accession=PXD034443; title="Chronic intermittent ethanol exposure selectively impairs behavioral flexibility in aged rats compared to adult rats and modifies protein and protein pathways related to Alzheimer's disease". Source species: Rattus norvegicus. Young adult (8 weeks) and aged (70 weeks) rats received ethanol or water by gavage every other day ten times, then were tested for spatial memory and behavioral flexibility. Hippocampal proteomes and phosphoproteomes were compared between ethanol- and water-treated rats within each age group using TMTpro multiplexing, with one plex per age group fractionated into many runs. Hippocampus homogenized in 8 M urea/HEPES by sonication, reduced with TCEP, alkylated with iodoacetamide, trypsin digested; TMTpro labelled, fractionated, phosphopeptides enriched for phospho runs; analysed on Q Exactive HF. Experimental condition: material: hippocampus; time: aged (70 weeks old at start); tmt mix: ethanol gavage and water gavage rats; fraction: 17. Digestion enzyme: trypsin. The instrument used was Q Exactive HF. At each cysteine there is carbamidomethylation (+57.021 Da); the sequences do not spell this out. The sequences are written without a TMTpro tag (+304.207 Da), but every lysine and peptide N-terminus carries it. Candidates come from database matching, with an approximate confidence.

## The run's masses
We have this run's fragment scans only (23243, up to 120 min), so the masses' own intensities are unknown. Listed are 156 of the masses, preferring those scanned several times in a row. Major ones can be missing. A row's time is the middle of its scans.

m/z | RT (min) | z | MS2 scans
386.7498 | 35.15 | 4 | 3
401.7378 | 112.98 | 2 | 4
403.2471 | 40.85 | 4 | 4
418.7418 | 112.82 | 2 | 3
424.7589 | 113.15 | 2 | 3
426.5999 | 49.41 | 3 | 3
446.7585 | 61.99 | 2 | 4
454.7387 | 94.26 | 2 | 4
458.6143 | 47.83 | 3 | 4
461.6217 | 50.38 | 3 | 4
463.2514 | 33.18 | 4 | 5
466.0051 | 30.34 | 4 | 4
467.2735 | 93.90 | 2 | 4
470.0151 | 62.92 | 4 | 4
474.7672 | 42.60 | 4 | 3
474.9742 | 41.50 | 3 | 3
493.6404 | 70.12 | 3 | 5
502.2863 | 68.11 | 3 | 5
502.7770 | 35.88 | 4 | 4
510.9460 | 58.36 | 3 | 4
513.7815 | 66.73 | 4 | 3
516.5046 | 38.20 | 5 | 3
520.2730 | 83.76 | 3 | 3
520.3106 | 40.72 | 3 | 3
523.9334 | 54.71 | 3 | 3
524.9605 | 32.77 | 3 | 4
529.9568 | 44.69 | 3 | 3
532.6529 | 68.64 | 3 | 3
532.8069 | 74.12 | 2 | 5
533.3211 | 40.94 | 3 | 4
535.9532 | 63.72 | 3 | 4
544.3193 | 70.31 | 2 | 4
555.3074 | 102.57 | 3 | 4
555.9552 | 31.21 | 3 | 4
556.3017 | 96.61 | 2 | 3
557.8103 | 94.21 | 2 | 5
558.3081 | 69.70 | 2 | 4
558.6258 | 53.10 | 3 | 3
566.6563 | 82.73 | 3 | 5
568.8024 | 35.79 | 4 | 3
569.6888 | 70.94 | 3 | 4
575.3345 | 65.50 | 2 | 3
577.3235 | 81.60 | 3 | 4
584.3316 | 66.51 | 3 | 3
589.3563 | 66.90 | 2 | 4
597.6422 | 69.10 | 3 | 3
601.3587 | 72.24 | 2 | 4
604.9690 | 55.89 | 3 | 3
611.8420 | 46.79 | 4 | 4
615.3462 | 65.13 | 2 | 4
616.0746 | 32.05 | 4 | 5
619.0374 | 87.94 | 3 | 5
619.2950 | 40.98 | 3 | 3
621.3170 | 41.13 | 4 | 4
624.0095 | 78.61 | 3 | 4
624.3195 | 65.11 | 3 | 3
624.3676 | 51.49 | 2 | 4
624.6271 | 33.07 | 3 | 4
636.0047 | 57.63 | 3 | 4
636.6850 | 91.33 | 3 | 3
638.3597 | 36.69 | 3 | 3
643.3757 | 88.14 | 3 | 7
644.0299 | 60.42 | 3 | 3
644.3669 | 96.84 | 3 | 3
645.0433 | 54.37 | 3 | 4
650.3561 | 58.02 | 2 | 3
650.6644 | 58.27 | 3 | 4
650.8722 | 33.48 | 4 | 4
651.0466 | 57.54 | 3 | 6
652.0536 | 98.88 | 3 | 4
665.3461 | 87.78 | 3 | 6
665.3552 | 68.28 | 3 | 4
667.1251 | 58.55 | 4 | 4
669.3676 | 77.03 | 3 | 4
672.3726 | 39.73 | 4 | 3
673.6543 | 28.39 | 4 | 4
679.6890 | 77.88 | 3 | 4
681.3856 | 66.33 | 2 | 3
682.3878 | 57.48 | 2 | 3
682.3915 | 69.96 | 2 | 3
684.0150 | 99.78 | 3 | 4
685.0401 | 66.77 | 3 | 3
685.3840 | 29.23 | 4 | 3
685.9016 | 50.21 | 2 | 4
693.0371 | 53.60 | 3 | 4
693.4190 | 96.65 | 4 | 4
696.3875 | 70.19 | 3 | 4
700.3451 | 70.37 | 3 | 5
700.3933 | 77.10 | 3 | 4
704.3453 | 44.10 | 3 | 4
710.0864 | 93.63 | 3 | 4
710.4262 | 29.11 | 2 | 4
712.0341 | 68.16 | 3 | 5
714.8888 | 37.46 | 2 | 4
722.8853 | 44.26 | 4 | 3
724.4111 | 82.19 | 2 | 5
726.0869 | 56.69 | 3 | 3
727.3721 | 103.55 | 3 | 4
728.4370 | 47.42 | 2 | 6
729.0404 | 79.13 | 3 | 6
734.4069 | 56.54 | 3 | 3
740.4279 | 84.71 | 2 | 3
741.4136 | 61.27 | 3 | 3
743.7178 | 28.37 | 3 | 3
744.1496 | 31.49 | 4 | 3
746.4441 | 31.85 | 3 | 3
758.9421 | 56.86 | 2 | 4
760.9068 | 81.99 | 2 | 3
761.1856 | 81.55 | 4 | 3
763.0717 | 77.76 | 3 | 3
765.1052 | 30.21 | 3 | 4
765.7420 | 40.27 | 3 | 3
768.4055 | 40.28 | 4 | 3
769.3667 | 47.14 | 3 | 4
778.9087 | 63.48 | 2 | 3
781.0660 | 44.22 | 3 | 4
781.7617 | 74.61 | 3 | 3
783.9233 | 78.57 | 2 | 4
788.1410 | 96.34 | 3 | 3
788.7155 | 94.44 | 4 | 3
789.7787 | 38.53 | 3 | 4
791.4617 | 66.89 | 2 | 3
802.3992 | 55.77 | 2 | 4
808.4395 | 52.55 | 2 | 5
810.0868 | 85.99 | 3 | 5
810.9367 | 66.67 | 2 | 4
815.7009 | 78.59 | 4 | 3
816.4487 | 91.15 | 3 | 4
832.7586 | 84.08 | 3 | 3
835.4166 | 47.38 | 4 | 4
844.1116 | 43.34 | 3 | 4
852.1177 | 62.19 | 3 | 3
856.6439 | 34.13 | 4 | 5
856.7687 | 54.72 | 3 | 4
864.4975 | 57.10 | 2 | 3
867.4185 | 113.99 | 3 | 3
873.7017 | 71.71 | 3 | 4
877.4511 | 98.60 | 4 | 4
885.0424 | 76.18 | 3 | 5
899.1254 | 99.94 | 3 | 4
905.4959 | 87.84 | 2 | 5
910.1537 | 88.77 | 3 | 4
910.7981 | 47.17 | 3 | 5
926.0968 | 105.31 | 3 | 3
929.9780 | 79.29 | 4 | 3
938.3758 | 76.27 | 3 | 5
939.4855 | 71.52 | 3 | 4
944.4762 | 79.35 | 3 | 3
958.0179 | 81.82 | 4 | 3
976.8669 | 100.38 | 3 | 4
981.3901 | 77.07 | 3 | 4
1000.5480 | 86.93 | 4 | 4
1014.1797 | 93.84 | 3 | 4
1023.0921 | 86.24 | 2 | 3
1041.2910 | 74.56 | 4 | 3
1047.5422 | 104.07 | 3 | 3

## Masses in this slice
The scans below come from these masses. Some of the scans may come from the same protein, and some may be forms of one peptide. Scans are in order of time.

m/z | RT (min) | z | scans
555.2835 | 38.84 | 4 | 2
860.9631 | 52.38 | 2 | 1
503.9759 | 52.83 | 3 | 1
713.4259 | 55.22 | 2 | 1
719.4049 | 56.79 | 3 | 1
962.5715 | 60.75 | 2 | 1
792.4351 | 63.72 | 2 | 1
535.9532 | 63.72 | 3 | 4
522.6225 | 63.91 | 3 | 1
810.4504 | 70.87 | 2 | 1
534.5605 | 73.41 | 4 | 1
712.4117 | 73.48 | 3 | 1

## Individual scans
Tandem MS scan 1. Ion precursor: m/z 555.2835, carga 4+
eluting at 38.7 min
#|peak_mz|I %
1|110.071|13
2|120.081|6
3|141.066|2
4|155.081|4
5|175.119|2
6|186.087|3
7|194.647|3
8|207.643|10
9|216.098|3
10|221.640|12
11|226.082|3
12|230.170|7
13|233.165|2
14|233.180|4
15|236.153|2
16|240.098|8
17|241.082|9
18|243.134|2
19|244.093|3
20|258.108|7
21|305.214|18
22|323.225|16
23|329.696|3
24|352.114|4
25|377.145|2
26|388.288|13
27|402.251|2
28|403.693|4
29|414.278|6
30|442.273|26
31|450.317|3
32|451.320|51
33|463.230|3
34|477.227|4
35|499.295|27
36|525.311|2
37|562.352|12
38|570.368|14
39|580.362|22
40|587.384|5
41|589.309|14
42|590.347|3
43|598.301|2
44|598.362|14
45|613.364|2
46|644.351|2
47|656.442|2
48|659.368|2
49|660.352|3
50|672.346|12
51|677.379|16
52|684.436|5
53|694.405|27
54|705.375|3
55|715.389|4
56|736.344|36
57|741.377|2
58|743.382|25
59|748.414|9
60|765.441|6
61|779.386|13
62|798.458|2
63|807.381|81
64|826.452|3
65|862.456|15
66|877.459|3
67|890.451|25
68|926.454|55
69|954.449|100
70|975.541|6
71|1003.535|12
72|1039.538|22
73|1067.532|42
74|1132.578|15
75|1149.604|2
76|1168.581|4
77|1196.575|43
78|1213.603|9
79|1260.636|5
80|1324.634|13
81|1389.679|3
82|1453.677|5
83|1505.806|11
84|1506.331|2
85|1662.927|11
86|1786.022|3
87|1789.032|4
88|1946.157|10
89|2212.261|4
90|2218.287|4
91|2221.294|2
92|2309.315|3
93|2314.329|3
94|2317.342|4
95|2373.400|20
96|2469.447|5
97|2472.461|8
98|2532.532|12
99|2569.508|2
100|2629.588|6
Peak assignments: 451.320 is y1 +K | 580.362 is y2 +E | 694.405 is y3 +N | 765.441 is y4 +A | 442.273 is b1 +H | 221.640 is b1(2+) | 589.309 is b2 +M[Oxidation] | 736.344 is b3 +M[Oxidation] | 807.381 is b4 +A | 954.449 is b5 +F | 1067.532 is b6 +I | 1196.575 is b7 +E | 1324.634 is b8 +Q | 1453.677 is b9 +E | 562.352 is y2-H2O | 677.379 is y3-NH3 | 748.414 is y4-NH3 | 877.459 is y5-NH3 | 525.311 is b2-CH4SO | 672.346 is b3-CH4SO | 743.382 is b4-CH4SO | 890.451 is b5-CH4SO | 1003.535 is b6-CH4SO | 1132.578 is b7-CH4SO | 1260.636 is b8-CH4SO | 1389.679 is b9-CH4SO | 414.278 is a1 | 779.386 is a4 | 926.454 is a5 | 1039.538 is a6 | 1168.581 is a7 | 186.087 is internal-AN | 216.098 is internal-NE-CO | 226.082 is internal-NE-H2O | 240.098 is internal-EQ-H2O | 243.134 is internal-IE | 244.093 is internal-NE | 258.108 is internal-EQ | 110.071 is immonium H | 120.081 is immonium F | 305.214 is cleaved tag
Best candidate: HM[Oxidation]M[Oxidation]AFIEQEANEK (prob. 0.99)
Protein: V-type proton ATPase subunit E 1 (Atp6v1e1, Q6PCU2)

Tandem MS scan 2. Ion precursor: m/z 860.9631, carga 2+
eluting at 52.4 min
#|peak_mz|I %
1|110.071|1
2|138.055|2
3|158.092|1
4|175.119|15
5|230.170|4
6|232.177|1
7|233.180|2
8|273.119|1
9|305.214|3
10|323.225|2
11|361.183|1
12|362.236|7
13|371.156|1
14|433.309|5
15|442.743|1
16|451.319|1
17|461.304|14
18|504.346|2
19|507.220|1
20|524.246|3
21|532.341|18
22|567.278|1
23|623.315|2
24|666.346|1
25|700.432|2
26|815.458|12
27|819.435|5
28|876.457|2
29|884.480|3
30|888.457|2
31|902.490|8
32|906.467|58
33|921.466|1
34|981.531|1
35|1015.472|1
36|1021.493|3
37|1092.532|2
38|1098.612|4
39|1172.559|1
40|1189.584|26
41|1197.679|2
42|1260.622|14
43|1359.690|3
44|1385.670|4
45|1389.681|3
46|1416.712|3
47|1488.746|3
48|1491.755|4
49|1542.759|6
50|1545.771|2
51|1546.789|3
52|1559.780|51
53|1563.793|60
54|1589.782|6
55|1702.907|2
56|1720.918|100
Peak assignments: 175.119 is y1 +R | 361.183 is y3 +AD | 524.246 is y4 +Y | 623.315 is y5 +V | 819.435 is y7 +PV | 906.467 is y8 +S | 1021.493 is y9 +D | 1092.532 is y10 +A | 1189.584 is y11 +P | 1260.622 is y12 +A | 1359.690 is y13 +V | 362.236 is b1 +G | 461.304 is b2 +V | 532.341 is b3 +A | 700.432 is b5 +PA | 815.458 is b6 +D | 902.490 is b7 +S | 1098.612 is b9 +PV | 1197.679 is b10 +V | 158.092 is y1-NH3 | 273.119 is y2-NH3 | 507.220 is y4-NH3 | 888.457 is y8-H2O | 1172.559 is y11-NH3 | 884.480 is b7-H2O | 981.531 is b8-H2O | 433.309 is a2 | 504.346 is a3 | 1720.918 is precursor | 371.156 is internal-PADS | 567.278 is internal-PADSPV | 305.214 is cleaved tag
Best candidate: GVAPADSPVVYADR (prob. 0.99)
Protein: LIM and cysteine-rich domains protein 1 (Lmcd1, Q6AYF2)

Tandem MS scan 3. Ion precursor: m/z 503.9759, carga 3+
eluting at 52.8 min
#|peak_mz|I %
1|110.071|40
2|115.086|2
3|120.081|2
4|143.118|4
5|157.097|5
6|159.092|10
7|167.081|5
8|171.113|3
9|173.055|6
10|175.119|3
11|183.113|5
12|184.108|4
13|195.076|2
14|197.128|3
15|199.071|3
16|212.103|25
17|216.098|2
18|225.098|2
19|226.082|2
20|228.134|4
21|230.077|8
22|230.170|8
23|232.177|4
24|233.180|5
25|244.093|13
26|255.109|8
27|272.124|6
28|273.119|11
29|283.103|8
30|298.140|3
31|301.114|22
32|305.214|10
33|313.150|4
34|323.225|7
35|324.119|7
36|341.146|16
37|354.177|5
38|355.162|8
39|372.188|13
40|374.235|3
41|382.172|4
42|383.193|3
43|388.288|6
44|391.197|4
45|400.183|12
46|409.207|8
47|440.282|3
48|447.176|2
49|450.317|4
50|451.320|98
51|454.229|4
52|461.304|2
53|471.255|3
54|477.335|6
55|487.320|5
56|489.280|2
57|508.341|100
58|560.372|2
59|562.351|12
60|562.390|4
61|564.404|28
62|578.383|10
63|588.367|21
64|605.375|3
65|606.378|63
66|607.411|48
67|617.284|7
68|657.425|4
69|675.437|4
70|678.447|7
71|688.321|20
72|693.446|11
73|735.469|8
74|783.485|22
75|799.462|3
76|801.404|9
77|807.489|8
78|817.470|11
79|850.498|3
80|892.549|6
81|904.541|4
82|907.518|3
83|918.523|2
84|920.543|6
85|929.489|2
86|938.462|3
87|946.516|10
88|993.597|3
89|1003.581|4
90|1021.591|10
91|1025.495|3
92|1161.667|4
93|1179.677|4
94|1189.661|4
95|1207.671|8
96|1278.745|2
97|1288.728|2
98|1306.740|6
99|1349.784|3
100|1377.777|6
Peak assignments: 451.320 is y1 +K | 564.404 is y2 +L | 693.446 is y3 +E | 807.489 is y4 +N | 817.470 is b5 | 946.516 is b6 +E | 675.437 is y3-H2O | 918.523 is y5-H2O | 799.462 is b5-H2O | 929.489 is b6-NH3 | 305.214 is cleaved tag
Best candidate: GLVENELK (prob. 0.90)
Protein: LIM and cysteine-rich domains protein 1 (Lmcd1, Q6AYF2)

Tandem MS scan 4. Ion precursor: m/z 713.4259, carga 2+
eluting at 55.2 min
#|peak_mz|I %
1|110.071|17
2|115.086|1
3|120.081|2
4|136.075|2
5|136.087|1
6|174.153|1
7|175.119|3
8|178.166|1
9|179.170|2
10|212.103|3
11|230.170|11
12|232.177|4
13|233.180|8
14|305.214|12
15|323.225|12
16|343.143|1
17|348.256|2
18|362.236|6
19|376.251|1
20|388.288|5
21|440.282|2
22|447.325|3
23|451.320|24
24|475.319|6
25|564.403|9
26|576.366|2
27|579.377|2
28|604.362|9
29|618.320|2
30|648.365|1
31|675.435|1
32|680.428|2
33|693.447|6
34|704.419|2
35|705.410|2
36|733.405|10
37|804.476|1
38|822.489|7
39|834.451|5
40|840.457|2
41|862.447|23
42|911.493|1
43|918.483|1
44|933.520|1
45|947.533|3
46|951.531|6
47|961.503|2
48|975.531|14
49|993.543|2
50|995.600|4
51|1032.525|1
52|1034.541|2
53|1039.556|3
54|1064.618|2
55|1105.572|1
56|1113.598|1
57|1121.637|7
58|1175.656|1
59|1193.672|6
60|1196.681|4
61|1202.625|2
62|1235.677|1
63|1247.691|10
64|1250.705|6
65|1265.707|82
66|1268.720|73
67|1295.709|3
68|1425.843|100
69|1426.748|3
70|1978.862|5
Peak assignments: 451.320 is y1 +K | 564.403 is y2 +L | 693.447 is y3 +E | 822.489 is y4 +E | 951.531 is y5 +E | 1064.618 is y6 +L | 362.236 is b1 +G | 475.319 is b2 +L | 604.362 is b3 +E | 733.405 is b4 +E | 862.447 is b5 +E | 975.531 is b6 +L | 675.435 is y3-H2O | 804.476 is y4-H2O | 933.520 is y5-H2O | 447.325 is a2 | 576.366 is a3 | 705.410 is a4 | 834.451 is a5 | 947.533 is a6 | 704.419 is precursor-H2O(2+) | 1425.843 is precursor | 305.214 is cleaved tag
Best candidate: GLEEELK (prob. 0.99)
Protein: Complement C4 (C4, P08649)

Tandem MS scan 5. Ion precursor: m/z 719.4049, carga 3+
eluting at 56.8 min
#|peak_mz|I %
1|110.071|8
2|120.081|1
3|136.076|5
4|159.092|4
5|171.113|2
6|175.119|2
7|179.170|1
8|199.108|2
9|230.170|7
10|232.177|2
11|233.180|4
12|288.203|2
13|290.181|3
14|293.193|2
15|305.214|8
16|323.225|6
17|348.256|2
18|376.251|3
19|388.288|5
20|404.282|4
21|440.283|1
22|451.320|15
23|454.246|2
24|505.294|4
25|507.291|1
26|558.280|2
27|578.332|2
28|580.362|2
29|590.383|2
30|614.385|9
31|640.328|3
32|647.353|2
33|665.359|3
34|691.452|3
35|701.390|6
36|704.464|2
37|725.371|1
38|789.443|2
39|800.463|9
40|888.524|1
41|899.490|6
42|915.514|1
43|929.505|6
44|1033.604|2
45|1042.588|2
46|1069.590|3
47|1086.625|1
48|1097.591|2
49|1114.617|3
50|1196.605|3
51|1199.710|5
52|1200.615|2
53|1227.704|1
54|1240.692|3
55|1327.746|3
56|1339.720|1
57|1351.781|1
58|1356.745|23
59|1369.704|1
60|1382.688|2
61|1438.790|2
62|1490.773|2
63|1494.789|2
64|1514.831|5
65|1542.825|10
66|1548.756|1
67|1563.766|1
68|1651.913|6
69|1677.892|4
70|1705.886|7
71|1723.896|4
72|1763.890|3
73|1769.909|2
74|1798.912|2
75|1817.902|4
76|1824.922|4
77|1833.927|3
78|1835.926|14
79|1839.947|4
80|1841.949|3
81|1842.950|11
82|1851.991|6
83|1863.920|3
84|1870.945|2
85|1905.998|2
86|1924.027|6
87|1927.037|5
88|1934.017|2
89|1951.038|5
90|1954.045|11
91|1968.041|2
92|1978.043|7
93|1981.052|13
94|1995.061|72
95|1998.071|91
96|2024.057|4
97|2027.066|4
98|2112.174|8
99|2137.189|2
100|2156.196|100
Peak assignments: 451.320 is y1 +K | 614.385 is y2 +Y | 800.463 is y3 +W | 929.505 is y4 +E | 1042.588 is y5 +I | 1240.692 is y7 +PT | 1438.790 is y9 +PT | 1651.913 is y11 +GR | 376.251 is b1 +A | 505.294 is b2 +E | 507.291 is b7(2+) | 1114.617 is b8 +T | 1227.704 is b9 +I | 1356.745 is b10 +E | 1542.825 is b11 +W | 1705.886 is b12 +Y | 789.443 is y10-NH3(2+) | 701.390 is b4-NH3 | 899.490 is b6-NH3 | 1097.591 is b8-NH3 | 1339.720 is b10-NH3 | 348.256 is a1 | 1086.625 is a8 | 1199.710 is a9 | 1514.831 is a11 | 1677.892 is a12 | 2156.196 is precursor | 136.076 is immonium Y | 159.092 is immonium W | 305.214 is cleaved tag
Best candidate: AEGRPTPTIEWYK (prob. 0.99)
Protein: Roundabout guidance receptor 2 (Robo2, F1M950)

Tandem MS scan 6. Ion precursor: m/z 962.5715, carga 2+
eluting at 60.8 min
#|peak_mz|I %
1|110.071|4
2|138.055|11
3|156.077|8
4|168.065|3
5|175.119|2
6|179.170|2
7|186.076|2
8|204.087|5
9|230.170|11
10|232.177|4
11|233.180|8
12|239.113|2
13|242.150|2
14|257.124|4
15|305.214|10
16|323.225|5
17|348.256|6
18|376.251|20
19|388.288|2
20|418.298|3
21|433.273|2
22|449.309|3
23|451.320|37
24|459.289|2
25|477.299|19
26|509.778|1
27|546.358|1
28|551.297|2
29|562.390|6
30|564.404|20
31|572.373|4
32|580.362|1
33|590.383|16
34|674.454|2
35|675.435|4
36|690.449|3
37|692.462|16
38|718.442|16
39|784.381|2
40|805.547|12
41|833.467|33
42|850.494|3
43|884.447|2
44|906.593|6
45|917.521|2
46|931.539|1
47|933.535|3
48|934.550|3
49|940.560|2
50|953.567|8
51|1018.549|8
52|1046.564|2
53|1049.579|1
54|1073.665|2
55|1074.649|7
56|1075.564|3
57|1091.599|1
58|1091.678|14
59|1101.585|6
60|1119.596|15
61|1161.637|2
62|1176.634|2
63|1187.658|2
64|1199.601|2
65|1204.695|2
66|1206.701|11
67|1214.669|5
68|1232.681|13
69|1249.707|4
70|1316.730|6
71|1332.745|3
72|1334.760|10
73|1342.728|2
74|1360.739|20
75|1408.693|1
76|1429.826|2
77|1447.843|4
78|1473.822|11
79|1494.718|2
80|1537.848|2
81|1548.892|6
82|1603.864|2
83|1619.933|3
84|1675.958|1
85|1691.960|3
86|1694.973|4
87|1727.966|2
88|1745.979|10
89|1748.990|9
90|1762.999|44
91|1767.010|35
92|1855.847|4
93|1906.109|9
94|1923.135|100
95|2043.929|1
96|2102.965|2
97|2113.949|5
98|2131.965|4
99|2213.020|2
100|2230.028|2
Peak assignments: 451.320 is y1 +K | 564.404 is y2 +I | 692.462 is y3 +Q | 805.547 is y4 +L | 906.593 is y5 +T | 1091.678 is y7 +QG | 1206.701 is y8 +D | 1334.760 is y9 +Q | 1447.843 is y10 +I | 1548.892 is y11 +T | 376.251 is b1 +A | 477.299 is b2 +T | 590.383 is b3 +I | 718.442 is b4 +Q | 833.467 is b5 +D | 1018.549 is b7 +QG | 1119.596 is b8 +T | 1232.681 is b9 +L | 1360.739 is b10 +Q | 1473.822 is b11 +I | 674.454 is y3-H2O | 675.435 is y3-NH3 | 1073.665 is y7-H2O | 1074.649 is y7-NH3 | 1429.826 is y10-H2O | 459.289 is b2-H2O | 572.373 is b3-H2O | 1101.585 is b8-H2O | 1214.669 is b9-H2O | 1342.728 is b10-H2O | 348.256 is a1 | 562.390 is a3 | 690.449 is a4 | 1091.599 is a8 | 1332.745 is a10 | 953.567 is precursor-H2O(2+) | 242.150 is internal-IQ | 305.214 is cleaved tag
Best candidate: ATIQDQGTLQIK (prob. 0.99)
Protein: Roundabout guidance receptor 2 (Robo2, F1M950)

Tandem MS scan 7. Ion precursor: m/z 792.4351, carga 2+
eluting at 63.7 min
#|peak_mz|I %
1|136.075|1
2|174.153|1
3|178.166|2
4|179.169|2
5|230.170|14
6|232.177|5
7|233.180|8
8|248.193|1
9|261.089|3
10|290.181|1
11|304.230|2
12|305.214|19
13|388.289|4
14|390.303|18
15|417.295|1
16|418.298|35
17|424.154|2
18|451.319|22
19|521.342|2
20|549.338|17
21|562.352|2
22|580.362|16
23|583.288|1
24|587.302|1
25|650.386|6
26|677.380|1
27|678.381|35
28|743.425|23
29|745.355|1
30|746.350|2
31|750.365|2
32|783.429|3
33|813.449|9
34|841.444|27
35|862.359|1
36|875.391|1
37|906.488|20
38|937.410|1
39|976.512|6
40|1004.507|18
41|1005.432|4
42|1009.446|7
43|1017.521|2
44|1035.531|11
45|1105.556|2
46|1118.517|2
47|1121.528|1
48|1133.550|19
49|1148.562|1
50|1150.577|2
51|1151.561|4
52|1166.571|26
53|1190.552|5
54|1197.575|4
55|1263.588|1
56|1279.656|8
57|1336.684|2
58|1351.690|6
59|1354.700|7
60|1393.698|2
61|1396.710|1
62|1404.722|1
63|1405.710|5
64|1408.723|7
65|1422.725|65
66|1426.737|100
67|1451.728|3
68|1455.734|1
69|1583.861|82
Peak assignments: 451.319 is y1 +K | 580.362 is y2 +E | 743.425 is y3 +Y | 906.488 is y4 +Y | 1035.531 is y5 +E | 1166.571 is y6 +M | 418.298 is b1 +I | 549.338 is b2 +M | 678.381 is b3 +E | 841.444 is b4 +Y | 1004.507 is b5 +Y | 1133.550 is b6 +E | 562.352 is y2-H2O | 1017.521 is y5-H2O | 1148.562 is y6-H2O | 390.303 is a1 | 521.342 is a2 | 650.386 is a3 | 813.449 is a4 | 976.512 is a5 | 1105.556 is a6 | 783.429 is precursor-H2O(2+) | 1583.861 is precursor | 261.089 is internal-ME | 424.154 is internal-MEY | 136.075 is immonium Y | 305.214 is cleaved tag
Best candidate: IMEYYEK (prob. 0.99)
Protein: V-type proton ATPase subunit E 1 (Atp6v1e1, Q6PCU2)

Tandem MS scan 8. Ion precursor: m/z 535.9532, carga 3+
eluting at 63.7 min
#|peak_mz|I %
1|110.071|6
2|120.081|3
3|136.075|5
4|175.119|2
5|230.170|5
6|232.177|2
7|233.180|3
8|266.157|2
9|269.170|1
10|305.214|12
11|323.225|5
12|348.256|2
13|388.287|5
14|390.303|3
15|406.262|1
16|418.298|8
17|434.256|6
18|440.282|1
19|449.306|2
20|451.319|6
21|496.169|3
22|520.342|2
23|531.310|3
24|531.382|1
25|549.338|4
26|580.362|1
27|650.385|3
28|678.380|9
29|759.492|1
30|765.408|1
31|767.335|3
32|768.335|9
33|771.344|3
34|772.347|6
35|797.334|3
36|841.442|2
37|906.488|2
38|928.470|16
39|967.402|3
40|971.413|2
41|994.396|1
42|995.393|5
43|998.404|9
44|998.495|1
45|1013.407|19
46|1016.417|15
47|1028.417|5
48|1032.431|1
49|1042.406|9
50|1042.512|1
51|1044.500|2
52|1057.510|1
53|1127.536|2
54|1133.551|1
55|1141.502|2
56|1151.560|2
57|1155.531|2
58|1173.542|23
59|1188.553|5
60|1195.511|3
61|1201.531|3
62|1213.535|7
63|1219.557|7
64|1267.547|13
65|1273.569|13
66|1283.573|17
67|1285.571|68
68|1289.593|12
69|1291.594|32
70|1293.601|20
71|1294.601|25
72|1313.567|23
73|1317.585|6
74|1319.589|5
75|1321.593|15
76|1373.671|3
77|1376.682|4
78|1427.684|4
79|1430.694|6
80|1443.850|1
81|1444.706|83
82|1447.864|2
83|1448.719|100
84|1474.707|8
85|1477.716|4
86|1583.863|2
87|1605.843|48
Peak assignments: 451.319 is y1 +K | 765.408 is y3 +YE[Cation:Na] | 928.470 is y4 +Y | 1057.510 is y5 +E | 1188.553 is y6 +M | 418.298 is b1 +I | 549.338 is b2 +M | 678.380 is b3 +E | 841.442 is b4 +Y | 1155.531 is b6 +YE[Cation:Na] | 390.303 is a1 | 650.385 is a3 | 1127.536 is a6 | 1605.843 is precursor | 136.075 is immonium Y | 305.214 is cleaved tag
Best candidate: IMEYYEK, carrying a sodium ion in place of a proton (+21.982 Da) at an undetermined site (prob. 0.40)
Protein: V-type proton ATPase subunit E 1 (Atp6v1e1, Q6PCU2), if the peptide is right

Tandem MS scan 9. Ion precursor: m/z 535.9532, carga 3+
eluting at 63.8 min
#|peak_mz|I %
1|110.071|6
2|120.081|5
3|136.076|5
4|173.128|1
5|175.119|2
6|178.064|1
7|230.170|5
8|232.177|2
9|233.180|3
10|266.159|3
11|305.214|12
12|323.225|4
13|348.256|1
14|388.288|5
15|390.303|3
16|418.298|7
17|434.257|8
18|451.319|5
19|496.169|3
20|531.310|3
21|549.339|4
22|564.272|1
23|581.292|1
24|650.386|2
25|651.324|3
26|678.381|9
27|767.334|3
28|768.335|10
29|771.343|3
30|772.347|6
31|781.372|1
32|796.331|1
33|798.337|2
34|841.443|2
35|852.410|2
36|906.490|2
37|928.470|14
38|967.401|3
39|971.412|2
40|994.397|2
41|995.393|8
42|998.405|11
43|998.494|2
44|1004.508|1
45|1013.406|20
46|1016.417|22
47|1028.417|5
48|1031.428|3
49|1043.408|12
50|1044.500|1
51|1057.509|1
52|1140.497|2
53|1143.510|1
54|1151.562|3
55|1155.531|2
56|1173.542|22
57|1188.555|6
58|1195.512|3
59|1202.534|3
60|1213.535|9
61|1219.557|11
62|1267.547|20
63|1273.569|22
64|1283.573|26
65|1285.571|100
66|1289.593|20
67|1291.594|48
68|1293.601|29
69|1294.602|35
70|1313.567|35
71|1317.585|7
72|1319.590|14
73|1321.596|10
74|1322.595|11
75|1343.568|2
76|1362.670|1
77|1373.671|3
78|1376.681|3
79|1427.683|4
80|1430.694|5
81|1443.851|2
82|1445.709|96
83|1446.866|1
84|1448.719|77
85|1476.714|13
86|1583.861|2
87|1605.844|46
Peak assignments: 451.319 is y1 +K | 928.470 is y4 +YYE[Cation:Na] | 1057.509 is y5 +E | 1188.555 is y6 +M | 418.298 is b1 +I | 549.339 is b2 +M | 678.381 is b3 +E | 841.443 is b4 +Y | 1004.508 is b5 +Y | 1155.531 is b6 +E[Cation:Na] | 390.303 is a1 | 650.386 is a3 | 1605.844 is precursor | 136.076 is immonium Y | 305.214 is cleaved tag
Best candidate: IMEYYEK with a sodium ion in place of a proton (+21.982 Da); the site is not settled (prob. 0.40)
Protein: V-type proton ATPase subunit E 1 (Atp6v1e1, Q6PCU2), if the peptide is right

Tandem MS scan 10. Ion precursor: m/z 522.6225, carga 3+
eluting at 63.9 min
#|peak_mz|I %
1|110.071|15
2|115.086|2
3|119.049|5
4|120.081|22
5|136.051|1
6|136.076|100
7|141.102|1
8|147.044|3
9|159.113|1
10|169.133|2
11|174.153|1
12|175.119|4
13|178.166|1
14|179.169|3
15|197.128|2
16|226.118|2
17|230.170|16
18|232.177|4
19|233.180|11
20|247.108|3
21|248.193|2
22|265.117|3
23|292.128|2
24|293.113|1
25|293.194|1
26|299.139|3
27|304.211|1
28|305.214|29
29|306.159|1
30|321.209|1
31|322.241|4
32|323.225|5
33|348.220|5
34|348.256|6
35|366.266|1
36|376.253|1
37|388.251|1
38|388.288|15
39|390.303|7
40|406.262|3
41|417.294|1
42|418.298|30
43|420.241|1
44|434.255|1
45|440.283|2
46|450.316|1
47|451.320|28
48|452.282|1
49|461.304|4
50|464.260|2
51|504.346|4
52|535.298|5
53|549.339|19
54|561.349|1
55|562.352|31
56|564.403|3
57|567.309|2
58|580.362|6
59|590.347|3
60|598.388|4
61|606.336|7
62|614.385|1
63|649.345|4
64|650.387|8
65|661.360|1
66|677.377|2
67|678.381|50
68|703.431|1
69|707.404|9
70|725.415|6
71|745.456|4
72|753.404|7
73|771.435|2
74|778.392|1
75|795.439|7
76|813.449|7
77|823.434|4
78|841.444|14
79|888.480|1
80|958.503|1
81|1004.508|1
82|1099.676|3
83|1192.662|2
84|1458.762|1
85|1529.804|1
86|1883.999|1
Compared with scan 7, this peptide measures about 18.01 Da lighter. Recurring here: that scan's b1, b2, b3, b4, b5 and y1. Shifted by that mass: scan 7's y2 to 562.352, y3 to 725.415, y4 to 888.480.
Peak assignments: 451.320 is y1 +K | 562.352 is y2 +E[Dehydrated] | 725.415 is y3 +Y | 888.480 is y4 +Y | 418.298 is b1 +I | 549.339 is b2 +M | 678.381 is b3 +E | 841.444 is b4 +Y | 1004.508 is b5 +Y | 707.404 is y3-H2O | 823.434 is b4-H2O | 390.303 is a1 | 650.387 is a3 | 813.449 is a4 | 265.117 is internal-EY-CO | 293.113 is internal-EY | 136.076 is immonium Y | 305.214 is cleaved tag
Best candidate: IMEYYE[Dehydrated]K (prob. 0.85)
Protein: V-type proton ATPase subunit E 1 (Atp6v1e1, Q6PCU2)

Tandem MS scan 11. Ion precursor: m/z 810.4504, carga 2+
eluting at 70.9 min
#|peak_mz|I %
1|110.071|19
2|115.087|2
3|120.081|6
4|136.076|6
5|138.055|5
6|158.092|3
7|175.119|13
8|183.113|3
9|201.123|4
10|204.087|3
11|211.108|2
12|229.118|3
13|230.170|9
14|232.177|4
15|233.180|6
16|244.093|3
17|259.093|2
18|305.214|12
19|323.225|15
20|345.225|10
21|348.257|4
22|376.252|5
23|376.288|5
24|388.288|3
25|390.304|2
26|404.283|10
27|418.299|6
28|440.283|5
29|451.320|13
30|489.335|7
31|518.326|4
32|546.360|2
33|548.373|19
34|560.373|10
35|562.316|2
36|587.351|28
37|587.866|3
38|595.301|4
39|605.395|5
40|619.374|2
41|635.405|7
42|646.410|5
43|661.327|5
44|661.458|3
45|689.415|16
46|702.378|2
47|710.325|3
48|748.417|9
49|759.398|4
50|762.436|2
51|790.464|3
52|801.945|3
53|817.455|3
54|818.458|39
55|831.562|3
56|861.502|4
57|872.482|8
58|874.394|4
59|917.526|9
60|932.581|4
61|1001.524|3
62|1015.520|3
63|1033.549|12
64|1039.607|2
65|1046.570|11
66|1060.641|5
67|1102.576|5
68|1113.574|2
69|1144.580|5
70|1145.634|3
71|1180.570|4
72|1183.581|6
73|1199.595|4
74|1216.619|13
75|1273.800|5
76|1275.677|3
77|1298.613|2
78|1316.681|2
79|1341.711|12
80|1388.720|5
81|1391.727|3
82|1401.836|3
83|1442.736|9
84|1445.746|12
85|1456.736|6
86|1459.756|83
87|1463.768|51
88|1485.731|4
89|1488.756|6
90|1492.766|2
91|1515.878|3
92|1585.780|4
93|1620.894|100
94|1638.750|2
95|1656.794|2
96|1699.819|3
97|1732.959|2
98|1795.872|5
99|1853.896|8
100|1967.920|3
Peak assignments: 175.119 is y1 +R | 345.225 is y3 +GL | 587.351 is y5 +LE | 702.378 is y6 +D | 759.398 is y7 +G | 872.482 is y8 +I | 1001.524 is y9 +E | 1102.576 is y10 +T | 1216.619 is y11 +N | 404.283 is b1 +V | 518.326 is b2 +N | 619.374 is b3 +T | 748.417 is b4 +E | 861.502 is b5 +I | 1033.549 is b7 +GD | 1275.677 is b9 +LE | 158.092 is y1-NH3 | 1199.595 is y11-NH3 | 376.288 is a1 | 801.945 is precursor-NH3(2+) | 305.214 is cleaved tag
Best candidate: VNTEIGDLEGLR (prob. 0.99)
Protein: Complement C4 (C4, P08649)

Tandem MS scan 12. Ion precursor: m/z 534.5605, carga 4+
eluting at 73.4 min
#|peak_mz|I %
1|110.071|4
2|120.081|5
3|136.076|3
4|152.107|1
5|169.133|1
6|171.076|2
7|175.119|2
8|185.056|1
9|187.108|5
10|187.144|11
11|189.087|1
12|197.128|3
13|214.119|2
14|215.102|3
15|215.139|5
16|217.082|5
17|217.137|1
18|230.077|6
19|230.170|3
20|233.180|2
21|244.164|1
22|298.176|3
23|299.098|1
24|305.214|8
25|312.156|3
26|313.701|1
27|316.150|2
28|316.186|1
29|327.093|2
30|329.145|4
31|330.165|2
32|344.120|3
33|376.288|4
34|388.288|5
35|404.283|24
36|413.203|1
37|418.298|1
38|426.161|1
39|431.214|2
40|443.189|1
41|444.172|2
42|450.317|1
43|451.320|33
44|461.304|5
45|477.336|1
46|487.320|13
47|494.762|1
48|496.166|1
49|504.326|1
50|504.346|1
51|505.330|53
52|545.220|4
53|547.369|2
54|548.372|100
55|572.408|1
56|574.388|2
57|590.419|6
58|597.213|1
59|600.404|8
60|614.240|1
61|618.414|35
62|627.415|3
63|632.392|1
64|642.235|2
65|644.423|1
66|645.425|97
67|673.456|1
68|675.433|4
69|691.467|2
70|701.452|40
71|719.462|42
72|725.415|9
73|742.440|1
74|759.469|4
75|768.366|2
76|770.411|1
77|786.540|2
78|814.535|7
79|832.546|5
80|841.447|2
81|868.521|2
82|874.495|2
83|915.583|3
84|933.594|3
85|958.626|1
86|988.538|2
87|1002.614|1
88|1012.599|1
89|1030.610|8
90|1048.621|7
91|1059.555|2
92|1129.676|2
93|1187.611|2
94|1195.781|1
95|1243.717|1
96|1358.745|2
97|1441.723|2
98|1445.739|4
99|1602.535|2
Peak assignments: 451.320 is y1 +K | 548.372 is y2 +P | 645.425 is y3 +P | 759.469 is y4 +N | 874.495 is y5 +D | 988.538 is y6 +N | 404.283 is b1 +V | 505.330 is b2 +T | 618.414 is b3 +I | 719.462 is b4 +T | 832.546 is b5 +L | 933.594 is b6 +T | 1048.621 is b7 +D | 627.415 is y3-H2O | 742.440 is y4-NH3 | 487.320 is b2-H2O | 600.404 is b3-H2O | 701.452 is b4-H2O | 814.535 is b5-H2O | 915.583 is b6-H2O | 1030.610 is b7-H2O | 1129.676 is b8-H2O | 1243.717 is b9-H2O | 1358.745 is b10-H2O | 376.288 is a1 | 477.336 is a2 | 590.419 is a3 | 691.467 is a4 | 187.108 is internal-DV-CO | 187.144 is internal-TI-CO | 189.087 is internal-TD-CO | 197.128 is internal-TI-H2O | 214.119 is internal-VN | 215.102 is internal-DV | 215.139 is internal-TI | 217.082 is internal-TD | 230.077 is internal-ND | 298.176 is internal-TIT-H2O | 312.156 is internal-LTD-H2O | 316.150 is internal-TDV | 316.186 is internal-TIT | 329.145 is internal-DVN | 330.165 is internal-LTD | 344.120 is internal-NDN | 431.214 is internal-TLTD | 443.189 is internal-VNDN | 444.172 is internal-DVND | 305.214 is cleaved tag
Best candidate: VTITLTDVNDNPPK (prob. 0.99)
Protein: Cadherin 11 (Cdh11, F1MAH6)

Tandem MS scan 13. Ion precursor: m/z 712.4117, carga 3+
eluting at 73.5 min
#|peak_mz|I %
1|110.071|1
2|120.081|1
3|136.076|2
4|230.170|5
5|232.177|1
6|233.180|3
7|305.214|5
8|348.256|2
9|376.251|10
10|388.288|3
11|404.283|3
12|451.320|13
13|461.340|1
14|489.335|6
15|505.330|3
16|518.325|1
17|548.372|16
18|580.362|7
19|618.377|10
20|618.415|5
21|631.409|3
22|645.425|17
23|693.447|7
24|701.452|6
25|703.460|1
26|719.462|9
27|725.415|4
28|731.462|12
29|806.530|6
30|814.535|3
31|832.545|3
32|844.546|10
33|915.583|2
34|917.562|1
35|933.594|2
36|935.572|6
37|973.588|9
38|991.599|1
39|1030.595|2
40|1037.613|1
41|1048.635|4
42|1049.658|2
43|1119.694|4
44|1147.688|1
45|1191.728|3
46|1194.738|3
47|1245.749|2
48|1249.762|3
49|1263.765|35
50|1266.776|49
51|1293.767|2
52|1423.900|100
Same neutral mass as scan 12, in a different charge state and at about the same time. The peaks in common include that scan's b2, b3, b4, b5, b6, y1, y2 and y3.
Peak assignments: 451.320 is y1 +K | 548.372 is y2 +P | 645.425 is y3 +P | 404.283 is b1 +V | 505.330 is b2 +T | 618.415 is b3 +I | 719.462 is b4 +T | 832.545 is b5 +L | 933.594 is b6 +T | 1147.688 is b8 +DV | 701.452 is b4-H2O | 814.535 is b5-H2O | 915.583 is b6-H2O | 1119.694 is a8 | 305.214 is cleaved tag
Best candidate: VTITLTDVNDNPPK (prob. 0.99)
Protein: Cadherin 11 (Cdh11, F1MAH6)
Likely interfering peptide: AIELLEK/2 at m/z 712.45, with 489.335 is b2 | 580.362 is y2 | 618.377 is b3 | 693.447 is y3 | 731.462 is b4 | 806.530 is y4 | 844.546 is b5 | 935.572 is y5 | 973.588 is b6

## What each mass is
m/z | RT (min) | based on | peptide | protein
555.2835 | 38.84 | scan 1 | HM[Oxidation]M[Oxidation]AFIEQEANEK | Atp6v1e1
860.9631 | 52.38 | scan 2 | GVAPADSPVVYADR | Lmcd1
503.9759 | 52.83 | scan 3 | GLVENELK | Lmcd1
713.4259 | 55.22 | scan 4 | GLEEELK | C4
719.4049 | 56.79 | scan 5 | AEGRPTPTIEWYK | Robo2
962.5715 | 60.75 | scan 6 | ATIQDQGTLQIK | Robo2
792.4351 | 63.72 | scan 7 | IMEYYEK | Atp6v1e1
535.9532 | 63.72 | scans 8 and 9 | IMEYYEK and a sodium ion in place of a proton (+21.982 Da), position not fixed by the fragments (only a guess) | Atp6v1e1, if the peptide is right
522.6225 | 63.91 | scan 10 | IMEYYE[Dehydrated]K | Atp6v1e1
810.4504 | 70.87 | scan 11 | VNTEIGDLEGLR | C4
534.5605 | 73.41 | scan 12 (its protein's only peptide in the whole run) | VTITLTDVNDNPPK | Cdh11 (rests on one peptide)
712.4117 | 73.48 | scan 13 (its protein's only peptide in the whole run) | VTITLTDVNDNPPK | Cdh11 (rests on one peptide)

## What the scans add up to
- Scans 1, 7 and 10: 2 peptides of V-type proton ATPase subunit E 1 (Atp6v1e1, Q6PCU2). These scans cover residues 14-26 and 53-59 of its 226 residues. Scans 8 and 9 may belong here too.
- Scans 2 and 3: 2 peptides of LIM and cysteine-rich domains protein 1 (Lmcd1, Q6AYF2). These scans cover residues 173-180 and 248-261 of its 365 residues.
- Scans 4 and 11: 2 peptides of Complement C4 (C4, P08649). These scans cover residues 324-335 and 1348-1354 of its 1737 residues.
- Scans 5 and 6: 2 peptides of Roundabout guidance receptor 2 (Robo2, F1M950). These scans cover residues 54-66 and 469-480 of its 1533 residues.